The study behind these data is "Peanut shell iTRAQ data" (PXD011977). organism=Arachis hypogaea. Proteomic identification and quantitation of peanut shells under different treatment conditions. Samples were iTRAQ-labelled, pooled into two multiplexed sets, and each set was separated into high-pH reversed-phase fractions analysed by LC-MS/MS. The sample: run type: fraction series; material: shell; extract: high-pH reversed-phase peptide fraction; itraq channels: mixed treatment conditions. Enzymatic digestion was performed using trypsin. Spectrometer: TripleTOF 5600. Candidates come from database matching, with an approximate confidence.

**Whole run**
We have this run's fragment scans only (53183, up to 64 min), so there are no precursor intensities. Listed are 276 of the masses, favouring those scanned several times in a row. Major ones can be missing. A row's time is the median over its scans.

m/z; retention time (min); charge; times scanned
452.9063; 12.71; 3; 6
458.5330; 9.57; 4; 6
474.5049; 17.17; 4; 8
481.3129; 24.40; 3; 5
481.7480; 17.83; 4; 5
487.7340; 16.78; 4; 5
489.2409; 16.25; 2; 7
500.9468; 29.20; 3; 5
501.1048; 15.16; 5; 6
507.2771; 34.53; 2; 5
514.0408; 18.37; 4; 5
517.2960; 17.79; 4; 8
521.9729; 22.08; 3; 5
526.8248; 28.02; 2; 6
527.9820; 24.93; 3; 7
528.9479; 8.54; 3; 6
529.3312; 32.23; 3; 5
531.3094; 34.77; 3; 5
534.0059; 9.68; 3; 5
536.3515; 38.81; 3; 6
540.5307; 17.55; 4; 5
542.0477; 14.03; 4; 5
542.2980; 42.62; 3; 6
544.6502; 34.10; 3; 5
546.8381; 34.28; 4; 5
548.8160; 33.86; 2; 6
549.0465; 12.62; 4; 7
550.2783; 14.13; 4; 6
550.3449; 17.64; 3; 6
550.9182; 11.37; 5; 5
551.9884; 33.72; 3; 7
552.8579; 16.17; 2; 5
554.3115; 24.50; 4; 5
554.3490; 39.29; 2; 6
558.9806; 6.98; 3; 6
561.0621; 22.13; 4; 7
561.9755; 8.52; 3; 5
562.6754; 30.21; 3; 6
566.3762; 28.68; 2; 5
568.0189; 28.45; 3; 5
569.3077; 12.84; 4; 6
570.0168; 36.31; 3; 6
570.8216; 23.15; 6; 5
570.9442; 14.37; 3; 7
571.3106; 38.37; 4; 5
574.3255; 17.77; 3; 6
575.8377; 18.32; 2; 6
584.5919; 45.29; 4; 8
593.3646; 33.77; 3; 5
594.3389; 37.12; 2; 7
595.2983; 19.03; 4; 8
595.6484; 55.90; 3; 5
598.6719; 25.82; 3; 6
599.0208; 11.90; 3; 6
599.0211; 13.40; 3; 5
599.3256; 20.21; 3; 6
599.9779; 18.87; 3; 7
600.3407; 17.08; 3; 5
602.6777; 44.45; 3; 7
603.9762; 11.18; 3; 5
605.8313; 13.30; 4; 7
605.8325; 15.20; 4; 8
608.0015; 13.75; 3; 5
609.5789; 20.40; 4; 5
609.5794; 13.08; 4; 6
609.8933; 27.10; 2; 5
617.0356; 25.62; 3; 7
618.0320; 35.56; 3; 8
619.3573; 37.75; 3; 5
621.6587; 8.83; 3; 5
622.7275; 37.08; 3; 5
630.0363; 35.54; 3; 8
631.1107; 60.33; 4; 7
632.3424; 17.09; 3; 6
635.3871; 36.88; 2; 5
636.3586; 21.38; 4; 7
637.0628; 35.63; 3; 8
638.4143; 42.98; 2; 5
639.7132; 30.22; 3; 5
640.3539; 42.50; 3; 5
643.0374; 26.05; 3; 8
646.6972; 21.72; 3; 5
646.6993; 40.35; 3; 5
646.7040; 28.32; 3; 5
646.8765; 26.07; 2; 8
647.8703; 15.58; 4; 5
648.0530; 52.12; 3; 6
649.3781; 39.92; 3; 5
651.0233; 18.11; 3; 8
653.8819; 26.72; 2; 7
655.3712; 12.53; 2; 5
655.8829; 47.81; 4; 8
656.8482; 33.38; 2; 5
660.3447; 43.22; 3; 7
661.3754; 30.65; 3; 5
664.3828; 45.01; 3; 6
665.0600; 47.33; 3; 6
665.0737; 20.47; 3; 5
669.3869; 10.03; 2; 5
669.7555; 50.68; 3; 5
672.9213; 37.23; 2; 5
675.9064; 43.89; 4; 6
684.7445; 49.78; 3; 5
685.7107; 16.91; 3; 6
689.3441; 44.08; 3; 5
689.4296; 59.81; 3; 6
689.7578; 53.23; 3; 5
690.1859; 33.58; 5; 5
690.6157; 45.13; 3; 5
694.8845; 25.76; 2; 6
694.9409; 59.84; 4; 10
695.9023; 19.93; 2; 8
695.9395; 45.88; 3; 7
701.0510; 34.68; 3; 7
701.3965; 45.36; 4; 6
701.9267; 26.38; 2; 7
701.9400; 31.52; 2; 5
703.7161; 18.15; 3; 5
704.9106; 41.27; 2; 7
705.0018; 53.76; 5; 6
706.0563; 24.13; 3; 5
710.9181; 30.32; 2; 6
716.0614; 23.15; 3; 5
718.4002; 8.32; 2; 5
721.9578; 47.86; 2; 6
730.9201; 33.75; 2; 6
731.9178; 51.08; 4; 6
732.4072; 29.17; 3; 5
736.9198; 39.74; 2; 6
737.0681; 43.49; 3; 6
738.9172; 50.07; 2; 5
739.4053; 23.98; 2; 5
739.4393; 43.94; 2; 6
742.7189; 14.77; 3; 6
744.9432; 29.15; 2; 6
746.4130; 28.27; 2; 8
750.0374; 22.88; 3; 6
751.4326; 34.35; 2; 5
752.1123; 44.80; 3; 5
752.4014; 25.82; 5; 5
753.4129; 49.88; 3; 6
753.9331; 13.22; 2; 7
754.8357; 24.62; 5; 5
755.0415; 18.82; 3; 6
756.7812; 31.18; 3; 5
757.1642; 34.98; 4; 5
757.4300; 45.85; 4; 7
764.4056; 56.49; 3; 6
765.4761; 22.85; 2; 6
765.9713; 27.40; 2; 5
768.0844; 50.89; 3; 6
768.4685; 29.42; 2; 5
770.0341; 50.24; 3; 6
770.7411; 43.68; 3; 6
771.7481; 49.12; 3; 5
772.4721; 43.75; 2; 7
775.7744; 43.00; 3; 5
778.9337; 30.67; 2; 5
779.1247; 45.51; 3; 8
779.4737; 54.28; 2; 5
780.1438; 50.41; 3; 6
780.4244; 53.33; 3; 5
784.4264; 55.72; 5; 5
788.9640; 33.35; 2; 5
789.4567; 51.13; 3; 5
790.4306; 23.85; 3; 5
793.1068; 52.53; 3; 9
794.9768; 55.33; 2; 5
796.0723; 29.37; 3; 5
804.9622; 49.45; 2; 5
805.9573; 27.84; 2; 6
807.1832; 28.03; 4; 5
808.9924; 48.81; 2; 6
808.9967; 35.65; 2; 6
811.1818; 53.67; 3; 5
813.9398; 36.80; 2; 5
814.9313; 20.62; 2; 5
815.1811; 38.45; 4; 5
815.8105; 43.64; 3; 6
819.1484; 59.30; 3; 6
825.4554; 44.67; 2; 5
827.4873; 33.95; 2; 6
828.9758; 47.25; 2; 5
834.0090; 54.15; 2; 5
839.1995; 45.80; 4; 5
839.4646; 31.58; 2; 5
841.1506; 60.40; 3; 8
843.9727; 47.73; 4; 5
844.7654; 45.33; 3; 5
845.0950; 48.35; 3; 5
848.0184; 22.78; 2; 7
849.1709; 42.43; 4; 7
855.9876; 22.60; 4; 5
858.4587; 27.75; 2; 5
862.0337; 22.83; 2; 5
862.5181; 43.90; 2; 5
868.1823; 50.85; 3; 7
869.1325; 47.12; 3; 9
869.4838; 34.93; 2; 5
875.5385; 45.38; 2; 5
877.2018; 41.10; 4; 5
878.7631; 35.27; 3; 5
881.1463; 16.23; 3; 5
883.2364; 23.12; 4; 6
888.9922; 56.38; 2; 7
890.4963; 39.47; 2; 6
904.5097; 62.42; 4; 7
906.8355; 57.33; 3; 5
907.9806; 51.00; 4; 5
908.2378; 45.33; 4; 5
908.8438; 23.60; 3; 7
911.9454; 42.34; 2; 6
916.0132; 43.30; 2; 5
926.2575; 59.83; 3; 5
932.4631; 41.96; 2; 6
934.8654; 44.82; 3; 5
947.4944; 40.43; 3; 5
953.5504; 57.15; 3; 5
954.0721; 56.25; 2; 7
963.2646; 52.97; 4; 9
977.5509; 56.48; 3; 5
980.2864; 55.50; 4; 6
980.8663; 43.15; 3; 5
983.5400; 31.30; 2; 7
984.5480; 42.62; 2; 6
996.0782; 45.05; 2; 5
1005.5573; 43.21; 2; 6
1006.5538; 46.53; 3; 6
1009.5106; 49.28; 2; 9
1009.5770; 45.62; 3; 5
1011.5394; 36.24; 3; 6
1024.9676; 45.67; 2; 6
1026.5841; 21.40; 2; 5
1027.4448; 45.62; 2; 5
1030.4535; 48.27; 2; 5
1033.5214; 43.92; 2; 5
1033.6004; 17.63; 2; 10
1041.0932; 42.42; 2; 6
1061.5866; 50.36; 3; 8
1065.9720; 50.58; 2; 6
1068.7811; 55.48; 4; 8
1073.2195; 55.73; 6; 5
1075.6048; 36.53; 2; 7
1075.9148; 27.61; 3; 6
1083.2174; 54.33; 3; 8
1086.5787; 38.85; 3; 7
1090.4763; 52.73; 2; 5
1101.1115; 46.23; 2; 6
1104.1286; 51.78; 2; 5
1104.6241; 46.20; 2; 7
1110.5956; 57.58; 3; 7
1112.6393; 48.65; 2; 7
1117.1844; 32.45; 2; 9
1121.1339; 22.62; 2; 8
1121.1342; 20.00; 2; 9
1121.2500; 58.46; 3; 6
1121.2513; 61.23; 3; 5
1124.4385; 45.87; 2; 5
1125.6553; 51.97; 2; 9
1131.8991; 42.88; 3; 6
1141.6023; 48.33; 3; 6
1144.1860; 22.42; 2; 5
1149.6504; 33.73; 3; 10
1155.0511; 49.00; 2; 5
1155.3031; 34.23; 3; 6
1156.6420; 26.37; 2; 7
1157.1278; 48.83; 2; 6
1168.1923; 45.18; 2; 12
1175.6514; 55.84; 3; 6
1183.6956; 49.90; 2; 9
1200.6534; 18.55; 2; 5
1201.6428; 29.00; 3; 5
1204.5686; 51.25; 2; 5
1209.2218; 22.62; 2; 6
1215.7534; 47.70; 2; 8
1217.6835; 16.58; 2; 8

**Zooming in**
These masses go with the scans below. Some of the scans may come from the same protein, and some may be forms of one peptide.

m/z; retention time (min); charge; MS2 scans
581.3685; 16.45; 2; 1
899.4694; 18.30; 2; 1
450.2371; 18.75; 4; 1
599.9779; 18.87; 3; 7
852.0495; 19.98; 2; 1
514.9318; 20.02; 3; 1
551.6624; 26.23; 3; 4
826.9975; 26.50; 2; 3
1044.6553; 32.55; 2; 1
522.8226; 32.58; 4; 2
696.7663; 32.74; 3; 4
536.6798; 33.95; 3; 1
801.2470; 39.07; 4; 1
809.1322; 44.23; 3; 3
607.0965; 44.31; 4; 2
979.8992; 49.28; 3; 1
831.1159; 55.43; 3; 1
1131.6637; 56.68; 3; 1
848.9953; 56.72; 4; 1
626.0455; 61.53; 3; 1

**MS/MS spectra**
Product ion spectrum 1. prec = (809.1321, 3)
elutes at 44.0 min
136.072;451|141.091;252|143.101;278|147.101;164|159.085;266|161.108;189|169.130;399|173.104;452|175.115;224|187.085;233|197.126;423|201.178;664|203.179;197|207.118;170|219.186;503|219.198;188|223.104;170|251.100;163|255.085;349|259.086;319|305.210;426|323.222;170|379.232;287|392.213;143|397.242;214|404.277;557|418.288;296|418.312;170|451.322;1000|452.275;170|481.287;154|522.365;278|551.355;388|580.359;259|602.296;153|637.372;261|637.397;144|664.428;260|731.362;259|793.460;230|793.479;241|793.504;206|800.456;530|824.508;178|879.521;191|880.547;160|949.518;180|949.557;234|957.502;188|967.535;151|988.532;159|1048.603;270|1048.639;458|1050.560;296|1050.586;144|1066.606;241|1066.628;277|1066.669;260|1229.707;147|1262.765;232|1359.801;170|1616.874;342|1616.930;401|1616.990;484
Best hit: (itraq8)-VFLESSVPVISYYDAK(itraq8) (prob. 99%)
Peak assignments:
451.322,y1
522.365,y2
637.372,y3
800.456,y4
1050.560,y6
404.277,b1
551.355,b2
664.428,b3
793.479,b4
967.535,b6
1066.606,b7
392.213,y4-17^2
949.518,b6-18
1048.603,b7-18

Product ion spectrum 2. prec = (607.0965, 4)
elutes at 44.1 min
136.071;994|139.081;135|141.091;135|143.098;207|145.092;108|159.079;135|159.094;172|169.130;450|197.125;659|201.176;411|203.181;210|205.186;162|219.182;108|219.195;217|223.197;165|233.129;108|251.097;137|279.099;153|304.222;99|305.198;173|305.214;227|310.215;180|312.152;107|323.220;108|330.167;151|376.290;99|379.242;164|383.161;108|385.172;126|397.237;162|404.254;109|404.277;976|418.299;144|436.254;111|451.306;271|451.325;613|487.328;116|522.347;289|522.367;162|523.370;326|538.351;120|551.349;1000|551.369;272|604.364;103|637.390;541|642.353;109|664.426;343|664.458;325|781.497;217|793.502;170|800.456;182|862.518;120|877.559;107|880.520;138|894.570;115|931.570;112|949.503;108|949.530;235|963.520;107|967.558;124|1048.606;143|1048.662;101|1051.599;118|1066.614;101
Same neutral mass as scan 1, at another charge and at about the same time. Recurring here: scan 1's b1, b2, b3, b7, y1 and y4.
Best hit: (itraq8)-VFLESSVPVISYYDAK(itraq8) (prob. 99%)
Peak assignments:
451.325,y1
522.347,y2
637.390,y3
800.456,y4
963.520,y5
404.277,b1
551.349,b2
664.426,b3
880.520,b5
967.558,b6
1066.614,b7
862.518,b5-18
949.530,b6-18
1048.606,b7-18
376.290,a1
523.370,a2
310.215,internal PVI
330.167,internal LES
305.214,intact tag

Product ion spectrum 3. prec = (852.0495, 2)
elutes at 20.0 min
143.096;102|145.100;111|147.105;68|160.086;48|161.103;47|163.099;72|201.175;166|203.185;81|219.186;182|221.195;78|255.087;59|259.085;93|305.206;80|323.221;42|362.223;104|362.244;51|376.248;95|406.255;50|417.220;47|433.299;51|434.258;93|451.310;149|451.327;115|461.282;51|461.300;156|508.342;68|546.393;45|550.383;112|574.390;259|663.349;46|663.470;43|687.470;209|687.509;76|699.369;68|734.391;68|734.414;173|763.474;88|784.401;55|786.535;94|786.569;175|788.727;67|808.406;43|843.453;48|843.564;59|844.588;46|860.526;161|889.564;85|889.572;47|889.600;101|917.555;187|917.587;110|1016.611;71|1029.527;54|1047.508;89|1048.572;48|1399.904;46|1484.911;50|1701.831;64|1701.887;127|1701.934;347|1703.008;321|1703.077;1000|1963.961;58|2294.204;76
Best hit: (itraq8)-GVLLVGPPGTGK(itraq8) (prob. 99%)
Peak assignments:
451.310,y1
508.342,y2
763.474,y5
860.526,y6
1016.611,y8
461.300,b2
574.390,b3
687.470,b4
786.535,b5
843.564,b6
433.299,a2
546.393,a3
1703.077,precursor

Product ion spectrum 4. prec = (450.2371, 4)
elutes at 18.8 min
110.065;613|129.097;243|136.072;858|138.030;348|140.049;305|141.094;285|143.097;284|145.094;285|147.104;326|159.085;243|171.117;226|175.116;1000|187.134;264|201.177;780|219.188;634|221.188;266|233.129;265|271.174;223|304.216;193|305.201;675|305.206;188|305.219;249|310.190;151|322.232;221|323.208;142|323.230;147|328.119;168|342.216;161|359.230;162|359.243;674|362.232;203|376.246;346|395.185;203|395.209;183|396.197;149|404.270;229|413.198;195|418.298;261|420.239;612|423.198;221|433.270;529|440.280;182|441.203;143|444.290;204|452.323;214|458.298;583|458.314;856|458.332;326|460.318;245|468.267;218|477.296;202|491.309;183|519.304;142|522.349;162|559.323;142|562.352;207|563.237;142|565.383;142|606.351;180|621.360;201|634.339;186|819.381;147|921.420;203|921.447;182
Best hit: (itraq8)-QYAAQLQQMC(cam)PR (prob. 90%)
Peak assignments:
175.116,y1
563.237,y4
433.270,b1

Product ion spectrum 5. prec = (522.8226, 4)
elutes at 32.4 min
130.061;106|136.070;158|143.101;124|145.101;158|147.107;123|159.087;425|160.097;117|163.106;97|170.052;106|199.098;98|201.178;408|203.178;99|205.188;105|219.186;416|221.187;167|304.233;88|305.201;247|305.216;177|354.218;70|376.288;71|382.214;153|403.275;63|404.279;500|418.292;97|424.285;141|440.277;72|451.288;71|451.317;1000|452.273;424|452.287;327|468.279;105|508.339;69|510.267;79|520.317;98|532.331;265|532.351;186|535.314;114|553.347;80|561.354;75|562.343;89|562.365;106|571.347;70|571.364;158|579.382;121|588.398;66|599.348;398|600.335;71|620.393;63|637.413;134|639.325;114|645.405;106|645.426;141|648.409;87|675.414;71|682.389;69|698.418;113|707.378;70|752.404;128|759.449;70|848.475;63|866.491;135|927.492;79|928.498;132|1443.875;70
Best hit: (itraq8)-VQLPGLNQELLQK(itraq8) (prob. 98%)
Peak assignments:
451.317,y1
579.382,y2
403.275,y4^2
1443.875,y10
404.279,b1
532.331,b2
645.426,b3
562.343,y2-17
376.288,a1
510.267,internal PGLNQ

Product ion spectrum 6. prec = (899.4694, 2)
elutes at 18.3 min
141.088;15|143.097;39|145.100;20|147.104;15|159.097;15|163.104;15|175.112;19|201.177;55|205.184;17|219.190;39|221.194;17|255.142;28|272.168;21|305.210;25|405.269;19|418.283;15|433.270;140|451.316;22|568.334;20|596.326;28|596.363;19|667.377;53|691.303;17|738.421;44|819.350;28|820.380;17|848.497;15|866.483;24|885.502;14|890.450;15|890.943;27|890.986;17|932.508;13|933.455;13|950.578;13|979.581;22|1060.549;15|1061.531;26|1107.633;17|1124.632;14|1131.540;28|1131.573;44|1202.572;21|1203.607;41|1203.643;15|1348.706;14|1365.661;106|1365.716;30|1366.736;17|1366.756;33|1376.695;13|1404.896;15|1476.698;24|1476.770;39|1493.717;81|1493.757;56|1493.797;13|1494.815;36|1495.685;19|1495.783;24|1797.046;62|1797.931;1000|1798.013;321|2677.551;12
Best hit: (itraq8)-QYAAQLQQMC(cam)PR (prob. 99%)
Peak assignments:
272.168,y2
691.303,y5
819.350,y6
1131.540,y9
1202.572,y10
1365.661,y11
433.270,b1
596.326,b2
667.377,b3
738.421,b4
866.483,b5
1366.736,b9
255.142,y2-17
1348.706,b9-18
405.269,a1
568.334,a2
890.450,precursor-18^2
890.943,precursor-17^2

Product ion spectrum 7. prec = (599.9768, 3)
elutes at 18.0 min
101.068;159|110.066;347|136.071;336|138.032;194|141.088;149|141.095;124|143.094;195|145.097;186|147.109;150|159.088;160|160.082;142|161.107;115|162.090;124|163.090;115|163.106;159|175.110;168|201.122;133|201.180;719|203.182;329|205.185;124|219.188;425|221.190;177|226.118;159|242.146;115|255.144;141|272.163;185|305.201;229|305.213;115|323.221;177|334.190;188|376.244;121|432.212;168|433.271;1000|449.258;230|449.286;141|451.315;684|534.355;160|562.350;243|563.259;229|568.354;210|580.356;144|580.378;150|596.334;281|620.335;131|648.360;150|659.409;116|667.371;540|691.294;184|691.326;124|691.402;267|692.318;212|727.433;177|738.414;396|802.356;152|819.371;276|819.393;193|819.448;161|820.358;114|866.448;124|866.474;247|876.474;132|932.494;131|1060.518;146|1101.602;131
Same neutral mass as scan 6, in a different charge state and at about the same time. Recurring here: scan 6's b1, b2, b3, b4, b5 and y5.
Best hit: (itraq8)-QYAAQLQQMC(cam)PR (prob. 99%)
Peak assignments:
691.294,y5
819.371,y6
1060.518,y8
433.271,b1
596.334,b2
667.371,b3
738.414,b4
866.474,b5
255.144,y2-17
305.213,intact tag
Probable second peptide in the scan: (itraq8)-SGIEQGPQIDSEQFEK(itraq8), 4+, precursor 600.82. Ions: b3 562.350, y3 727.433, b5 819.448, b6 876.474

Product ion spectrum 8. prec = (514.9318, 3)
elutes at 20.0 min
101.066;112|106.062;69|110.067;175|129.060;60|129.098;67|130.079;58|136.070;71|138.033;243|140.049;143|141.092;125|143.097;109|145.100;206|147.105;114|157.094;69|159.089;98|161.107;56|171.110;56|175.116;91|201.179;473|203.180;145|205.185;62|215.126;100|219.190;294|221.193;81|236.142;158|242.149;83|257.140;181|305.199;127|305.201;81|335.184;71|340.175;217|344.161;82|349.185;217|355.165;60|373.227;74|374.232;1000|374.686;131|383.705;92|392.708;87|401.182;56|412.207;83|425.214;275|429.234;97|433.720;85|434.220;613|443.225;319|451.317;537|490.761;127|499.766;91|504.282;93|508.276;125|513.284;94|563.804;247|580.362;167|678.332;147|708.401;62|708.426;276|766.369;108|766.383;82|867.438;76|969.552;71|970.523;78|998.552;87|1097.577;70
Best hit: (itraq8)-SDGGGVFDITDR (prob. 45%)
Peak assignments:
175.116,y1
504.282,y4
766.369,y6
678.332,b5
374.686,y6-18^2

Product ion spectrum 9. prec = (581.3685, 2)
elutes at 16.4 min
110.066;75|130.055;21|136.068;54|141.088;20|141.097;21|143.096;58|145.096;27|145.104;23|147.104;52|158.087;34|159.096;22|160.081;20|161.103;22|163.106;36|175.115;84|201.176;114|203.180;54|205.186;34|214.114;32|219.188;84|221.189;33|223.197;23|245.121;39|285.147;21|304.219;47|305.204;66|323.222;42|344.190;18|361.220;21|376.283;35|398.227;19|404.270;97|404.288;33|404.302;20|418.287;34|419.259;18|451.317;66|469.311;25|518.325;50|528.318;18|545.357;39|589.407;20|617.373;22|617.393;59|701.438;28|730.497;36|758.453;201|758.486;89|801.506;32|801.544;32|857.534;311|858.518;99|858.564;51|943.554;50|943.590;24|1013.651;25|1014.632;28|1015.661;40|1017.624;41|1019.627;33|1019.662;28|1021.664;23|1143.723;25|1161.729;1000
Best hit: (itraq8)-VGGVLAVSR (prob. 90%)
Peak assignments:
361.220,y3
701.438,y7
758.453,y8
518.325,b3
617.393,b4
344.190,y3-17
528.318,y5-17
376.283,a1
1161.729,precursor

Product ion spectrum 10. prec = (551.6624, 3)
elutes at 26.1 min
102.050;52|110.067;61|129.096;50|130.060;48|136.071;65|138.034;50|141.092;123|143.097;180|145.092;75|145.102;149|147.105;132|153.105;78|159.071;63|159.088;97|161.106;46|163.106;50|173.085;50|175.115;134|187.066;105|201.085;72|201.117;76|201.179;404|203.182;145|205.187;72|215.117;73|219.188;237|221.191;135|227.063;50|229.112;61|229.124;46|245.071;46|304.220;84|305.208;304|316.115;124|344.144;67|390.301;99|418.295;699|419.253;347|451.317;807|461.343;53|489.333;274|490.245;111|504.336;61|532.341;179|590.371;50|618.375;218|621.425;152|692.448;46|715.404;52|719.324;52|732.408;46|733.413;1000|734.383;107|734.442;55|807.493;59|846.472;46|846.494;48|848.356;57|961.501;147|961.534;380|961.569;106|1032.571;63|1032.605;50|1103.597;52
Best hit: (itraq8)-LAEDIDAAVK(itraq8) (prob. 99%)
Peak assignments:
451.317,y1
621.425,y3
692.448,y4
807.493,y5
418.295,b1
489.333,b2
618.375,b3
733.413,b4
846.494,b5
961.501,b6
1032.571,b7
1103.597,b8
715.404,b4-18
390.301,a1
461.343,a2
590.371,a3
201.085,internal AE
316.115,internal AED
344.144,internal DID

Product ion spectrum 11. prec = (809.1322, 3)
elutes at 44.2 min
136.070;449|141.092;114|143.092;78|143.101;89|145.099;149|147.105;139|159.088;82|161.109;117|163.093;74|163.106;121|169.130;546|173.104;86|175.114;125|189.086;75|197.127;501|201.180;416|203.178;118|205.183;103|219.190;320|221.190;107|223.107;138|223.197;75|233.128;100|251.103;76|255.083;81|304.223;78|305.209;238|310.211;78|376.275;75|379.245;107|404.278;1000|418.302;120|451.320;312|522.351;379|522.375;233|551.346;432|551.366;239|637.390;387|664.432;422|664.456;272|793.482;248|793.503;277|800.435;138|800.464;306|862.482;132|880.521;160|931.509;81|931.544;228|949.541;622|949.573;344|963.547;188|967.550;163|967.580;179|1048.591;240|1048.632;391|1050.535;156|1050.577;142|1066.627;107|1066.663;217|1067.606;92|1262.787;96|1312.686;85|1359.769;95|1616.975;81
The same precursor as scan 1 and at about the same time. Recurring here: scan 1's b1, b2, b3, b4, b6, b7 and y1.
Best hit: (itraq8)-VFLESSVPVISYYDAK(itraq8) (prob. 99%)
Peak assignments:
451.320,y1
522.351,y2
637.390,y3
800.435,y4
1050.535,y6
1359.769,y9
404.278,b1
551.346,b2
664.432,b3
793.482,b4
880.521,b5
967.550,b6
1066.627,b7
862.482,b5-18
949.541,b6-18
1048.591,b7-18
310.211,internal PVI

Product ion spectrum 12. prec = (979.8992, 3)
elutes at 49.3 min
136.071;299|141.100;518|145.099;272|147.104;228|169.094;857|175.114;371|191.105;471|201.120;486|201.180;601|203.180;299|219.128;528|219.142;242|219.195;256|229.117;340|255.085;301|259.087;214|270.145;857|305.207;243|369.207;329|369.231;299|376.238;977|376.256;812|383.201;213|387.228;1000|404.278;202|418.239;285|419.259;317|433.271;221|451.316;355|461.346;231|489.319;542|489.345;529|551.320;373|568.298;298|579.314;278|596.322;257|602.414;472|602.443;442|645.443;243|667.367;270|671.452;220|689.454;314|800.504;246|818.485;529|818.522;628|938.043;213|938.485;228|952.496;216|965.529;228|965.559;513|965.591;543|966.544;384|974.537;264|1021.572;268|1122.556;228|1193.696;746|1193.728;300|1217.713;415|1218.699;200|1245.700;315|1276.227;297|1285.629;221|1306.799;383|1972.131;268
Best hit: (itraq8)-ALLSEFVEIPAENRVPPSTPVPATV (prob. 90%)
Peak assignments:
387.228,y4
965.529,y10
376.256,b1
489.345,b2
602.414,b3
689.454,b4
818.485,b5
965.559,b6
1193.696,b8
1276.227,b21^2
201.120,y2-18
369.207,y4-18
671.452,b4-18
461.346,a2
270.145,internal PAT
579.314,internal PPSTPV

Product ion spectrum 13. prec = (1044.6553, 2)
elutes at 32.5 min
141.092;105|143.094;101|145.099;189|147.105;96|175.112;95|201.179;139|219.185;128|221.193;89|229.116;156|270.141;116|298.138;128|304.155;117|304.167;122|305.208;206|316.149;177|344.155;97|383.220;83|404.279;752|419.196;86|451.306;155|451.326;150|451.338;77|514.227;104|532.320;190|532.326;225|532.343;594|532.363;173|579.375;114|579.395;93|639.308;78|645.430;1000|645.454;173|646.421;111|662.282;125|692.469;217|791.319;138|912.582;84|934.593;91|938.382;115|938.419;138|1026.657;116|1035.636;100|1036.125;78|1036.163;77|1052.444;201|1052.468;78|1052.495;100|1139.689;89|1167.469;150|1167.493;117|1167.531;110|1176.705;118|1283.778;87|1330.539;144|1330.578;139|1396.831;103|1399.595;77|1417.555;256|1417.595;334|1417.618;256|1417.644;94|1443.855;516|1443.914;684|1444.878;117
Same neutral mass as scan 5, at another charge and at about the same time. The peaks in common include that scan's b1, b2, b3, y1, y2 and y10.
Best hit: (itraq8)-VQLPGLNQELLQK(itraq8) (prob. 99%)
Peak assignments:
451.326,y1
579.375,y2
692.469,y3
934.593,y5
1176.705,y7
1443.855,y10
404.279,b1
532.343,b2
645.430,b3
912.582,b6
1396.831,b10
1035.636,precursor-18^2
1036.125,precursor-17^2

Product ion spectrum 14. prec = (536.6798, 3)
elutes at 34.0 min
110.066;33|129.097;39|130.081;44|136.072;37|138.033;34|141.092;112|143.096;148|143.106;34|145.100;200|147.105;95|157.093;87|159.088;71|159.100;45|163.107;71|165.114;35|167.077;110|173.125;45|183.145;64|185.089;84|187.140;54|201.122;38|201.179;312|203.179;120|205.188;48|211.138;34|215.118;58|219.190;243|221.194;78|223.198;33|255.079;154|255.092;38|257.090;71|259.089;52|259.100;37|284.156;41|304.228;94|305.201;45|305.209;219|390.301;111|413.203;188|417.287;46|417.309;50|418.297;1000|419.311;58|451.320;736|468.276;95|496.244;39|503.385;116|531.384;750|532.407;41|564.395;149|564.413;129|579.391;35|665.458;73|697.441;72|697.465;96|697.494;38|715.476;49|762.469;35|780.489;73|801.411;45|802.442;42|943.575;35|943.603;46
Best hit: (itraq8)-LLPSLDTLK(itraq8) (prob. 99%)
Peak assignments:
451.320,y1
564.395,y2
665.458,y3
780.489,y4
418.297,b1
531.384,b2
715.476,b4
943.575,b6
762.469,y4-18
697.465,b4-18
390.301,a1
503.385,a2
413.203,internal PSLD

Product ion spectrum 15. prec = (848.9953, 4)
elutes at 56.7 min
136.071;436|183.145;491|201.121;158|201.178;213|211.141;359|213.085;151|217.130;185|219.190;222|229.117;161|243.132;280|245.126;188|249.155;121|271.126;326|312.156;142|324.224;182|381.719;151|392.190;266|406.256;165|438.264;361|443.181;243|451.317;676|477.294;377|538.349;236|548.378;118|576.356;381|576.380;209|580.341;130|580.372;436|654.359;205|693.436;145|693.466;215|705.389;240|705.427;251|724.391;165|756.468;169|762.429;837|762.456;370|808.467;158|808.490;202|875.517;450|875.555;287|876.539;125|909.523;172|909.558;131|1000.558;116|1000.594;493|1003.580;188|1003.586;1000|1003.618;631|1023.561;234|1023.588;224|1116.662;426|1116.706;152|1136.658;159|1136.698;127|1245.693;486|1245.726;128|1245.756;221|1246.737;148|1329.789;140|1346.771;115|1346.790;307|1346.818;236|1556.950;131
Best hit: (itraq8)-TAVEGLQIEYIDISPLPLLNTDLEK(itraq8) (prob. 99%)
Peak assignments:
451.317,y1
580.372,y2
693.436,y3
808.467,y4
909.523,y5
1023.561,y6
1136.658,y7
1346.790,y9
1556.950,y11
406.256,b1
477.294,b2
576.356,b3
762.429,b5
875.517,b6
1003.580,b7
1116.662,b8
1245.693,b9
548.378,a3

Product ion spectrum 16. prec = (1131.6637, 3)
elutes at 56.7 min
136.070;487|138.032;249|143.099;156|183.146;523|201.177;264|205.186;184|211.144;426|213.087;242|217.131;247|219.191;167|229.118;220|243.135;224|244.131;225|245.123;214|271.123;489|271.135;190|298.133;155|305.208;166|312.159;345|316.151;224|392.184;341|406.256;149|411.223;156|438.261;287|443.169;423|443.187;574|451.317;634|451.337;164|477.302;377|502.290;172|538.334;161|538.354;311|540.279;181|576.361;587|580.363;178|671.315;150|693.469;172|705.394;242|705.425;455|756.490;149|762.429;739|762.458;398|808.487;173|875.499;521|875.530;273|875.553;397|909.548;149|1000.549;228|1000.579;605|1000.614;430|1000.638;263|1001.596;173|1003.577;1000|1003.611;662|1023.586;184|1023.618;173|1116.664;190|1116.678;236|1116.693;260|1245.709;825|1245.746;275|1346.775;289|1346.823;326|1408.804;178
The same neutral mass as scan 15, in a different charge state and at about the same time. The peaks in common include that scan's b5, b6, b7, b8, b9, y1, y2 and y9.
Best hit: (itraq8)-TAVEGLQIEYIDISPLPLLNTDLEK(itraq8) (prob. 99%)
Peak assignments:
451.317,y1
580.363,y2
808.487,y4
1346.775,y9
406.256,b1
477.302,b2
576.361,b3
762.429,b5
875.499,b6
1003.577,b7
1116.664,b8
1245.709,b9
316.151,internal DIS
392.184,internal YID

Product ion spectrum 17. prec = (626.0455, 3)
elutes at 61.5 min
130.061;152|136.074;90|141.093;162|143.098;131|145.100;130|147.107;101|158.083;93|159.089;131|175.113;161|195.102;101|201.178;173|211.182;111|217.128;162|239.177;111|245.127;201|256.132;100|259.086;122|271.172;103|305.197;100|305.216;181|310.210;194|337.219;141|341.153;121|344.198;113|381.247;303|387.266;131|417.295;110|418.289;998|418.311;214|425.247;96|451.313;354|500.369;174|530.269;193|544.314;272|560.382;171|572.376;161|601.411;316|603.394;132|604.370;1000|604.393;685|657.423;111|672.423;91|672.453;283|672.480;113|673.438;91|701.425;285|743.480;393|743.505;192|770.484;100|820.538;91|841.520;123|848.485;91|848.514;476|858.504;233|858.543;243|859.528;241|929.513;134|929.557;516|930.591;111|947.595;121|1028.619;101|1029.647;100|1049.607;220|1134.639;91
Best hit: (itraq8)-LWPFVADAATLVIR (prob. 99%)
Peak assignments:
387.266,y3
601.411,y5
672.453,y6
743.480,y7
858.504,y8
929.557,y9
1028.619,y10
418.289,b1
604.370,b2
701.425,b3
848.485,b4
271.172,y2-17
673.438,a3
344.198,internal PFV

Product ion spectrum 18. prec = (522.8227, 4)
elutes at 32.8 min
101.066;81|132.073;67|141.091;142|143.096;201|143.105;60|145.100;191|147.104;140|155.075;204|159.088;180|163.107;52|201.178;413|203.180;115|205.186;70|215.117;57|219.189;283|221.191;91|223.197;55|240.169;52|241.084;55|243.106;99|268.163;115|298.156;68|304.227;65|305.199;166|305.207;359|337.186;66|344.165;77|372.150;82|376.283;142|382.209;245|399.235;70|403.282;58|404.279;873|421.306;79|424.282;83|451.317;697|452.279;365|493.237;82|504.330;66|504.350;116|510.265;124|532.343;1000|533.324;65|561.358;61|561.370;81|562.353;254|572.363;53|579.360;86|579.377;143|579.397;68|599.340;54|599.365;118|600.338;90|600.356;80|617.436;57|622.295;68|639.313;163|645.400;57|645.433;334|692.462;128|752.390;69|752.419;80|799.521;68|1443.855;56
Same precursor as scan 5 and at about the same time. Recurring here: scan 5's b1, b2, b3, y1, y2, y4^2 and y10.
Best hit: (itraq8)-VQLPGLNQELLQK(itraq8) (prob. 99%)
Peak assignments:
451.317,y1
579.377,y2
692.462,y3
403.282,y4^2
645.400,y8^2
1443.855,y10
404.279,b1
532.343,b2
645.433,b3
561.370,y2-18
562.353,y2-17
376.283,a1
504.350,a2
617.436,a3
382.209,internal PGLN
639.313,internal PGLNQE

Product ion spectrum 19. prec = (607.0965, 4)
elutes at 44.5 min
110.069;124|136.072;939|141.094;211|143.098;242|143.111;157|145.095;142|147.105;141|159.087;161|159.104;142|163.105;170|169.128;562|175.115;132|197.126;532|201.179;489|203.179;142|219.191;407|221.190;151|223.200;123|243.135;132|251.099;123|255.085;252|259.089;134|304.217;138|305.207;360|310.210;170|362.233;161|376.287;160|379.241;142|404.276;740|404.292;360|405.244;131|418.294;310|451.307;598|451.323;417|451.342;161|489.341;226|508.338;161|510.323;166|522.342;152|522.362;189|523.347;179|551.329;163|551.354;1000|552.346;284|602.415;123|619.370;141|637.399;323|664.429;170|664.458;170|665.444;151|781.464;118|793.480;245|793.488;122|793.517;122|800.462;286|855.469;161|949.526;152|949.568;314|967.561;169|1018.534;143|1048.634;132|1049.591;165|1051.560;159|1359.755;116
The same precursor as scan 2 and at about the same time. The peaks in common include that scan's b1, b2, b3, b6, y1, y3 and y4.
Best hit: (itraq8)-VFLESSVPVISYYDAK(itraq8) (prob. 90%)
Peak assignments:
451.323,y1
522.362,y2
637.399,y3
800.462,y4
1359.755,y9
404.276,b1
551.354,b2
664.429,b3
793.480,b4
967.561,b6
619.370,y3-18
949.526,b6-18
376.287,a1
523.347,a2

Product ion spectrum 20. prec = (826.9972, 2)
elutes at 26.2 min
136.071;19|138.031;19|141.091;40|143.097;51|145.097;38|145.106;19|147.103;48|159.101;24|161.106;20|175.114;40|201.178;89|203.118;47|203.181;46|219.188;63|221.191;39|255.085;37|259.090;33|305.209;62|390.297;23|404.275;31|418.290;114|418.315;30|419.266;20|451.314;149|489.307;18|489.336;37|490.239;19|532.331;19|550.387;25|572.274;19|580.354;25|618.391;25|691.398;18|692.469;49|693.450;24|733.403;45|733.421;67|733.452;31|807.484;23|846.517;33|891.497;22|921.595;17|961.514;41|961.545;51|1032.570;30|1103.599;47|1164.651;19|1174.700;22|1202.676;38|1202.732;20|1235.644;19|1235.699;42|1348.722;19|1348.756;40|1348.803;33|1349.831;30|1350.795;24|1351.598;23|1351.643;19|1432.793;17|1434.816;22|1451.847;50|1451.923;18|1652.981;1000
Same neutral mass as scan 10, in a different charge state and at about the same time. The peaks in common include that scan's b1, b2, b4, b6, b7, b8, y1 and y5.
Best hit: (itraq8)-LAEDIDAAVK(itraq8) (prob. 99%)
Peak assignments:
451.314,y1
550.387,y2
692.469,y4
807.484,y5
1164.651,y8
1235.699,y9
418.290,b1
489.336,b2
618.391,b3
733.403,b4
961.514,b6
1032.570,b7
1103.599,b8
1202.676,b9
390.297,a1
1652.981,precursor

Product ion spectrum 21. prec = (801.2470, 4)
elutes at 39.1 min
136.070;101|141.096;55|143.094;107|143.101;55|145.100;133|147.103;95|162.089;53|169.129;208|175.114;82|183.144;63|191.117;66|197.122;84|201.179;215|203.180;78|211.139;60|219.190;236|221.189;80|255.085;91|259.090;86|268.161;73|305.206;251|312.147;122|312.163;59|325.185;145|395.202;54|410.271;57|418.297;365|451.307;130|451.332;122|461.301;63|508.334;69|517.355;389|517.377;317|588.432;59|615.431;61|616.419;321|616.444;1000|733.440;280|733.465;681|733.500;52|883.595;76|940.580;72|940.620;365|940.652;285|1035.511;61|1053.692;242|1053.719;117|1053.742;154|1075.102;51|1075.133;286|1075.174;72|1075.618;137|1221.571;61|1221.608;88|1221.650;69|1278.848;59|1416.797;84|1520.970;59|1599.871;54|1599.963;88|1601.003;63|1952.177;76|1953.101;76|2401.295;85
Best hit: (itraq8)-IVVPLGGIPVDTSELELK(itraq8)PQGK(itraq8) (prob. 90%)
Peak assignments:
508.334,y2
733.440,y4
1278.848,y6
1520.970,y8
1953.101,y12
1075.133,y14^2
418.297,b1
616.444,b3
883.595,b6
940.620,b7
1053.692,b8
588.432,a3

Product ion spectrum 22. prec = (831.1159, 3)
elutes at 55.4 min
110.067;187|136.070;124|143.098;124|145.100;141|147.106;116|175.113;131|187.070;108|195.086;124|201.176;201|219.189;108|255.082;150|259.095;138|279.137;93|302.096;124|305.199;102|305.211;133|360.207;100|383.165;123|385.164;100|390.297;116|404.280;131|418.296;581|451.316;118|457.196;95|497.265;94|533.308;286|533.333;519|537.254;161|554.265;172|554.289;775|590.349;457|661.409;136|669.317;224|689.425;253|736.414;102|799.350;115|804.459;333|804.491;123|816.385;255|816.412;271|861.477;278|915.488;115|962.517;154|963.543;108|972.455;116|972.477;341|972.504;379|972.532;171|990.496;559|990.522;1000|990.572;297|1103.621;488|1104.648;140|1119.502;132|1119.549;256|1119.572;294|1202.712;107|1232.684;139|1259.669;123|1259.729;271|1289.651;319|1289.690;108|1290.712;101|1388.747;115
Best hit: (itraq8)-IDGVDGEIVGLFGVFDGHGGAR (prob. 99%)
Peak assignments:
360.207,y4
497.265,y5
554.289,y6
669.317,y7
816.385,y8
972.455,y10
1119.549,y11
1289.651,y13
1388.747,y14
418.296,b1
533.333,b2
590.349,b3
689.425,b4
804.459,b5
861.477,b6
990.496,b7
1103.621,b8
1259.669,b10
537.254,y6-17
799.350,y8-17
972.504,b7-18
390.297,a1
962.517,a7

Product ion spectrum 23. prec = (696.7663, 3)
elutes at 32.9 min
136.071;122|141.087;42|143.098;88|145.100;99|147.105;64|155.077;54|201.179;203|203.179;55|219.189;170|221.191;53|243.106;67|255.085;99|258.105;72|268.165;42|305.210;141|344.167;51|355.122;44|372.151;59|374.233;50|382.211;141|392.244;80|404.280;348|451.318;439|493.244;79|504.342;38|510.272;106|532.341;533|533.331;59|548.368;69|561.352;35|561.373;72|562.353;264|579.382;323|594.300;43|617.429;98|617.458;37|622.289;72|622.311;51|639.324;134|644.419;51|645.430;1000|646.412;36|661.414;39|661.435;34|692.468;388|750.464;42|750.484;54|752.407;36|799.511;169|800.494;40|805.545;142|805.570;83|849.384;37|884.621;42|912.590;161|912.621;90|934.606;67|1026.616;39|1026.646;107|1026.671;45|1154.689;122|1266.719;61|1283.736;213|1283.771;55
Same neutral mass as scan 18, at another charge and at about the same time. Recurring here: that scan's b1, b2, b3, y1, y2 and y3.
Best hit: (itraq8)-VQLPGLNQELLQK(itraq8) (prob. 99%)
Peak assignments:
451.318,y1
579.382,y2
692.468,y3
805.545,y4
934.606,y5
404.280,b1
532.341,b2
645.430,b3
799.511,b5
912.590,b6
1026.616,b7
1154.689,b8
1283.736,b9
561.373,y2-18
562.353,y2-17
1266.719,b9-17
504.342,a2
617.429,a3
268.165,internal LPG
382.211,internal PGLN
510.272,internal PGLNQ

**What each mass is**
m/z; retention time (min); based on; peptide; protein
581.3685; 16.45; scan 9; (itraq8)-VGGVLAVSR; protein-serine/threonine phosphatase (A0A444X637)
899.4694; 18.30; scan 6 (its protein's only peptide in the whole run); (itraq8)-QYAAQLQQMC(cam)PR; Peroxidase (A0A445ETI3) (rests on one peptide)
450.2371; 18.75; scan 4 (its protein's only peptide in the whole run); (itraq8)-QYAAQLQQMC(cam)PR; Peroxidase (A0A445ETI3) (rests on one peptide)
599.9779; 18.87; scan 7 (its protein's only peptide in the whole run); (itraq8)-QYAAQLQQMC(cam)PR; Peroxidase (A0A445ETI3) (rests on one peptide)
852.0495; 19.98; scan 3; (itraq8)-GVLLVGPPGTGK(itraq8); AAA+ ATPase domain-containing protein (A0A445DM32)
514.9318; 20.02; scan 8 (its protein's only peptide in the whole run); (itraq8)-SDGGGVFDITDR (only a guess); PI-PLC X domain-containing protein (A0A445ETH0), if the peptide is right (rests on one peptide)
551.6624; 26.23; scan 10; (itraq8)-LAEDIDAAVK(itraq8); AAA+ ATPase domain-containing protein (A0A445DM32)
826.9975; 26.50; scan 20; (itraq8)-LAEDIDAAVK(itraq8); AAA+ ATPase domain-containing protein (A0A445DM32)
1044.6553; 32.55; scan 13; (itraq8)-VQLPGLNQELLQK(itraq8); AAA+ ATPase domain-containing protein (A0A445DM32)
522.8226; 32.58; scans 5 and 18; (itraq8)-VQLPGLNQELLQK(itraq8); AAA+ ATPase domain-containing protein (A0A445DM32)
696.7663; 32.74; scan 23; (itraq8)-VQLPGLNQELLQK(itraq8); AAA+ ATPase domain-containing protein (A0A445DM32)
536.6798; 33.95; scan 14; (itraq8)-LLPSLDTLK(itraq8); Synaptotagmin (A0A445E687)
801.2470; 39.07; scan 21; (itraq8)-IVVPLGGIPVDTSELELK(itraq8)PQGK(itraq8); Synaptotagmin (A0A445E687)
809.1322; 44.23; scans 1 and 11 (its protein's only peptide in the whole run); (itraq8)-VFLESSVPVISYYDAK(itraq8); UMP-CMP kinase (A0A444XF69) (rests on one peptide)
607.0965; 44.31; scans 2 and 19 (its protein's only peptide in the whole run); (itraq8)-VFLESSVPVISYYDAK(itraq8); UMP-CMP kinase (A0A444XF69) (rests on one peptide)
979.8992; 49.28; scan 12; (itraq8)-ALLSEFVEIPAENRVPPSTPVPATV; AAA+ ATPase domain-containing protein (A0A445DM32)
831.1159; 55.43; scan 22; (itraq8)-IDGVDGEIVGLFGVFDGHGGAR; a variant or close relative of protein-serine/threonine phosphatase (A0A444X637)
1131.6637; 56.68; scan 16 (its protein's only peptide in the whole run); (itraq8)-TAVEGLQIEYIDISPLPLLNTDLEK(itraq8); NAD(P)H dehydrogenase (quinone) (A0A445CZQ9) (rests on one peptide)
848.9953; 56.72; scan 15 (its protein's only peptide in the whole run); (itraq8)-TAVEGLQIEYIDISPLPLLNTDLEK(itraq8); NAD(P)H dehydrogenase (quinone) (A0A445CZQ9) (rests on one peptide)
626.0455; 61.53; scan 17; (itraq8)-LWPFVADAATLVIR; Synaptotagmin (A0A445E687)

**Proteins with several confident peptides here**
- Scans 3, 5, 10, 12, 13, 18, 20 and 23: 4 peptides of AAA+ ATPase domain-containing protein (Ahy_A03g010386, A0A445DM32). These scans cover residues 148-160, 273-284, 626-635 and 676-700 of its 700 residues.
- Scans 9 and 22: 2 peptides of protein-serine/threonine phosphatase (Ahy_B10g104649, A0A444X637) or of its close relatives.
- Scans 14, 17 and 21: 3 peptides of Synaptotagmin (Ahy_A02g005277, A0A445E687). These scans cover residues 80-93, 244-265 and 365-373 of its 525 residues.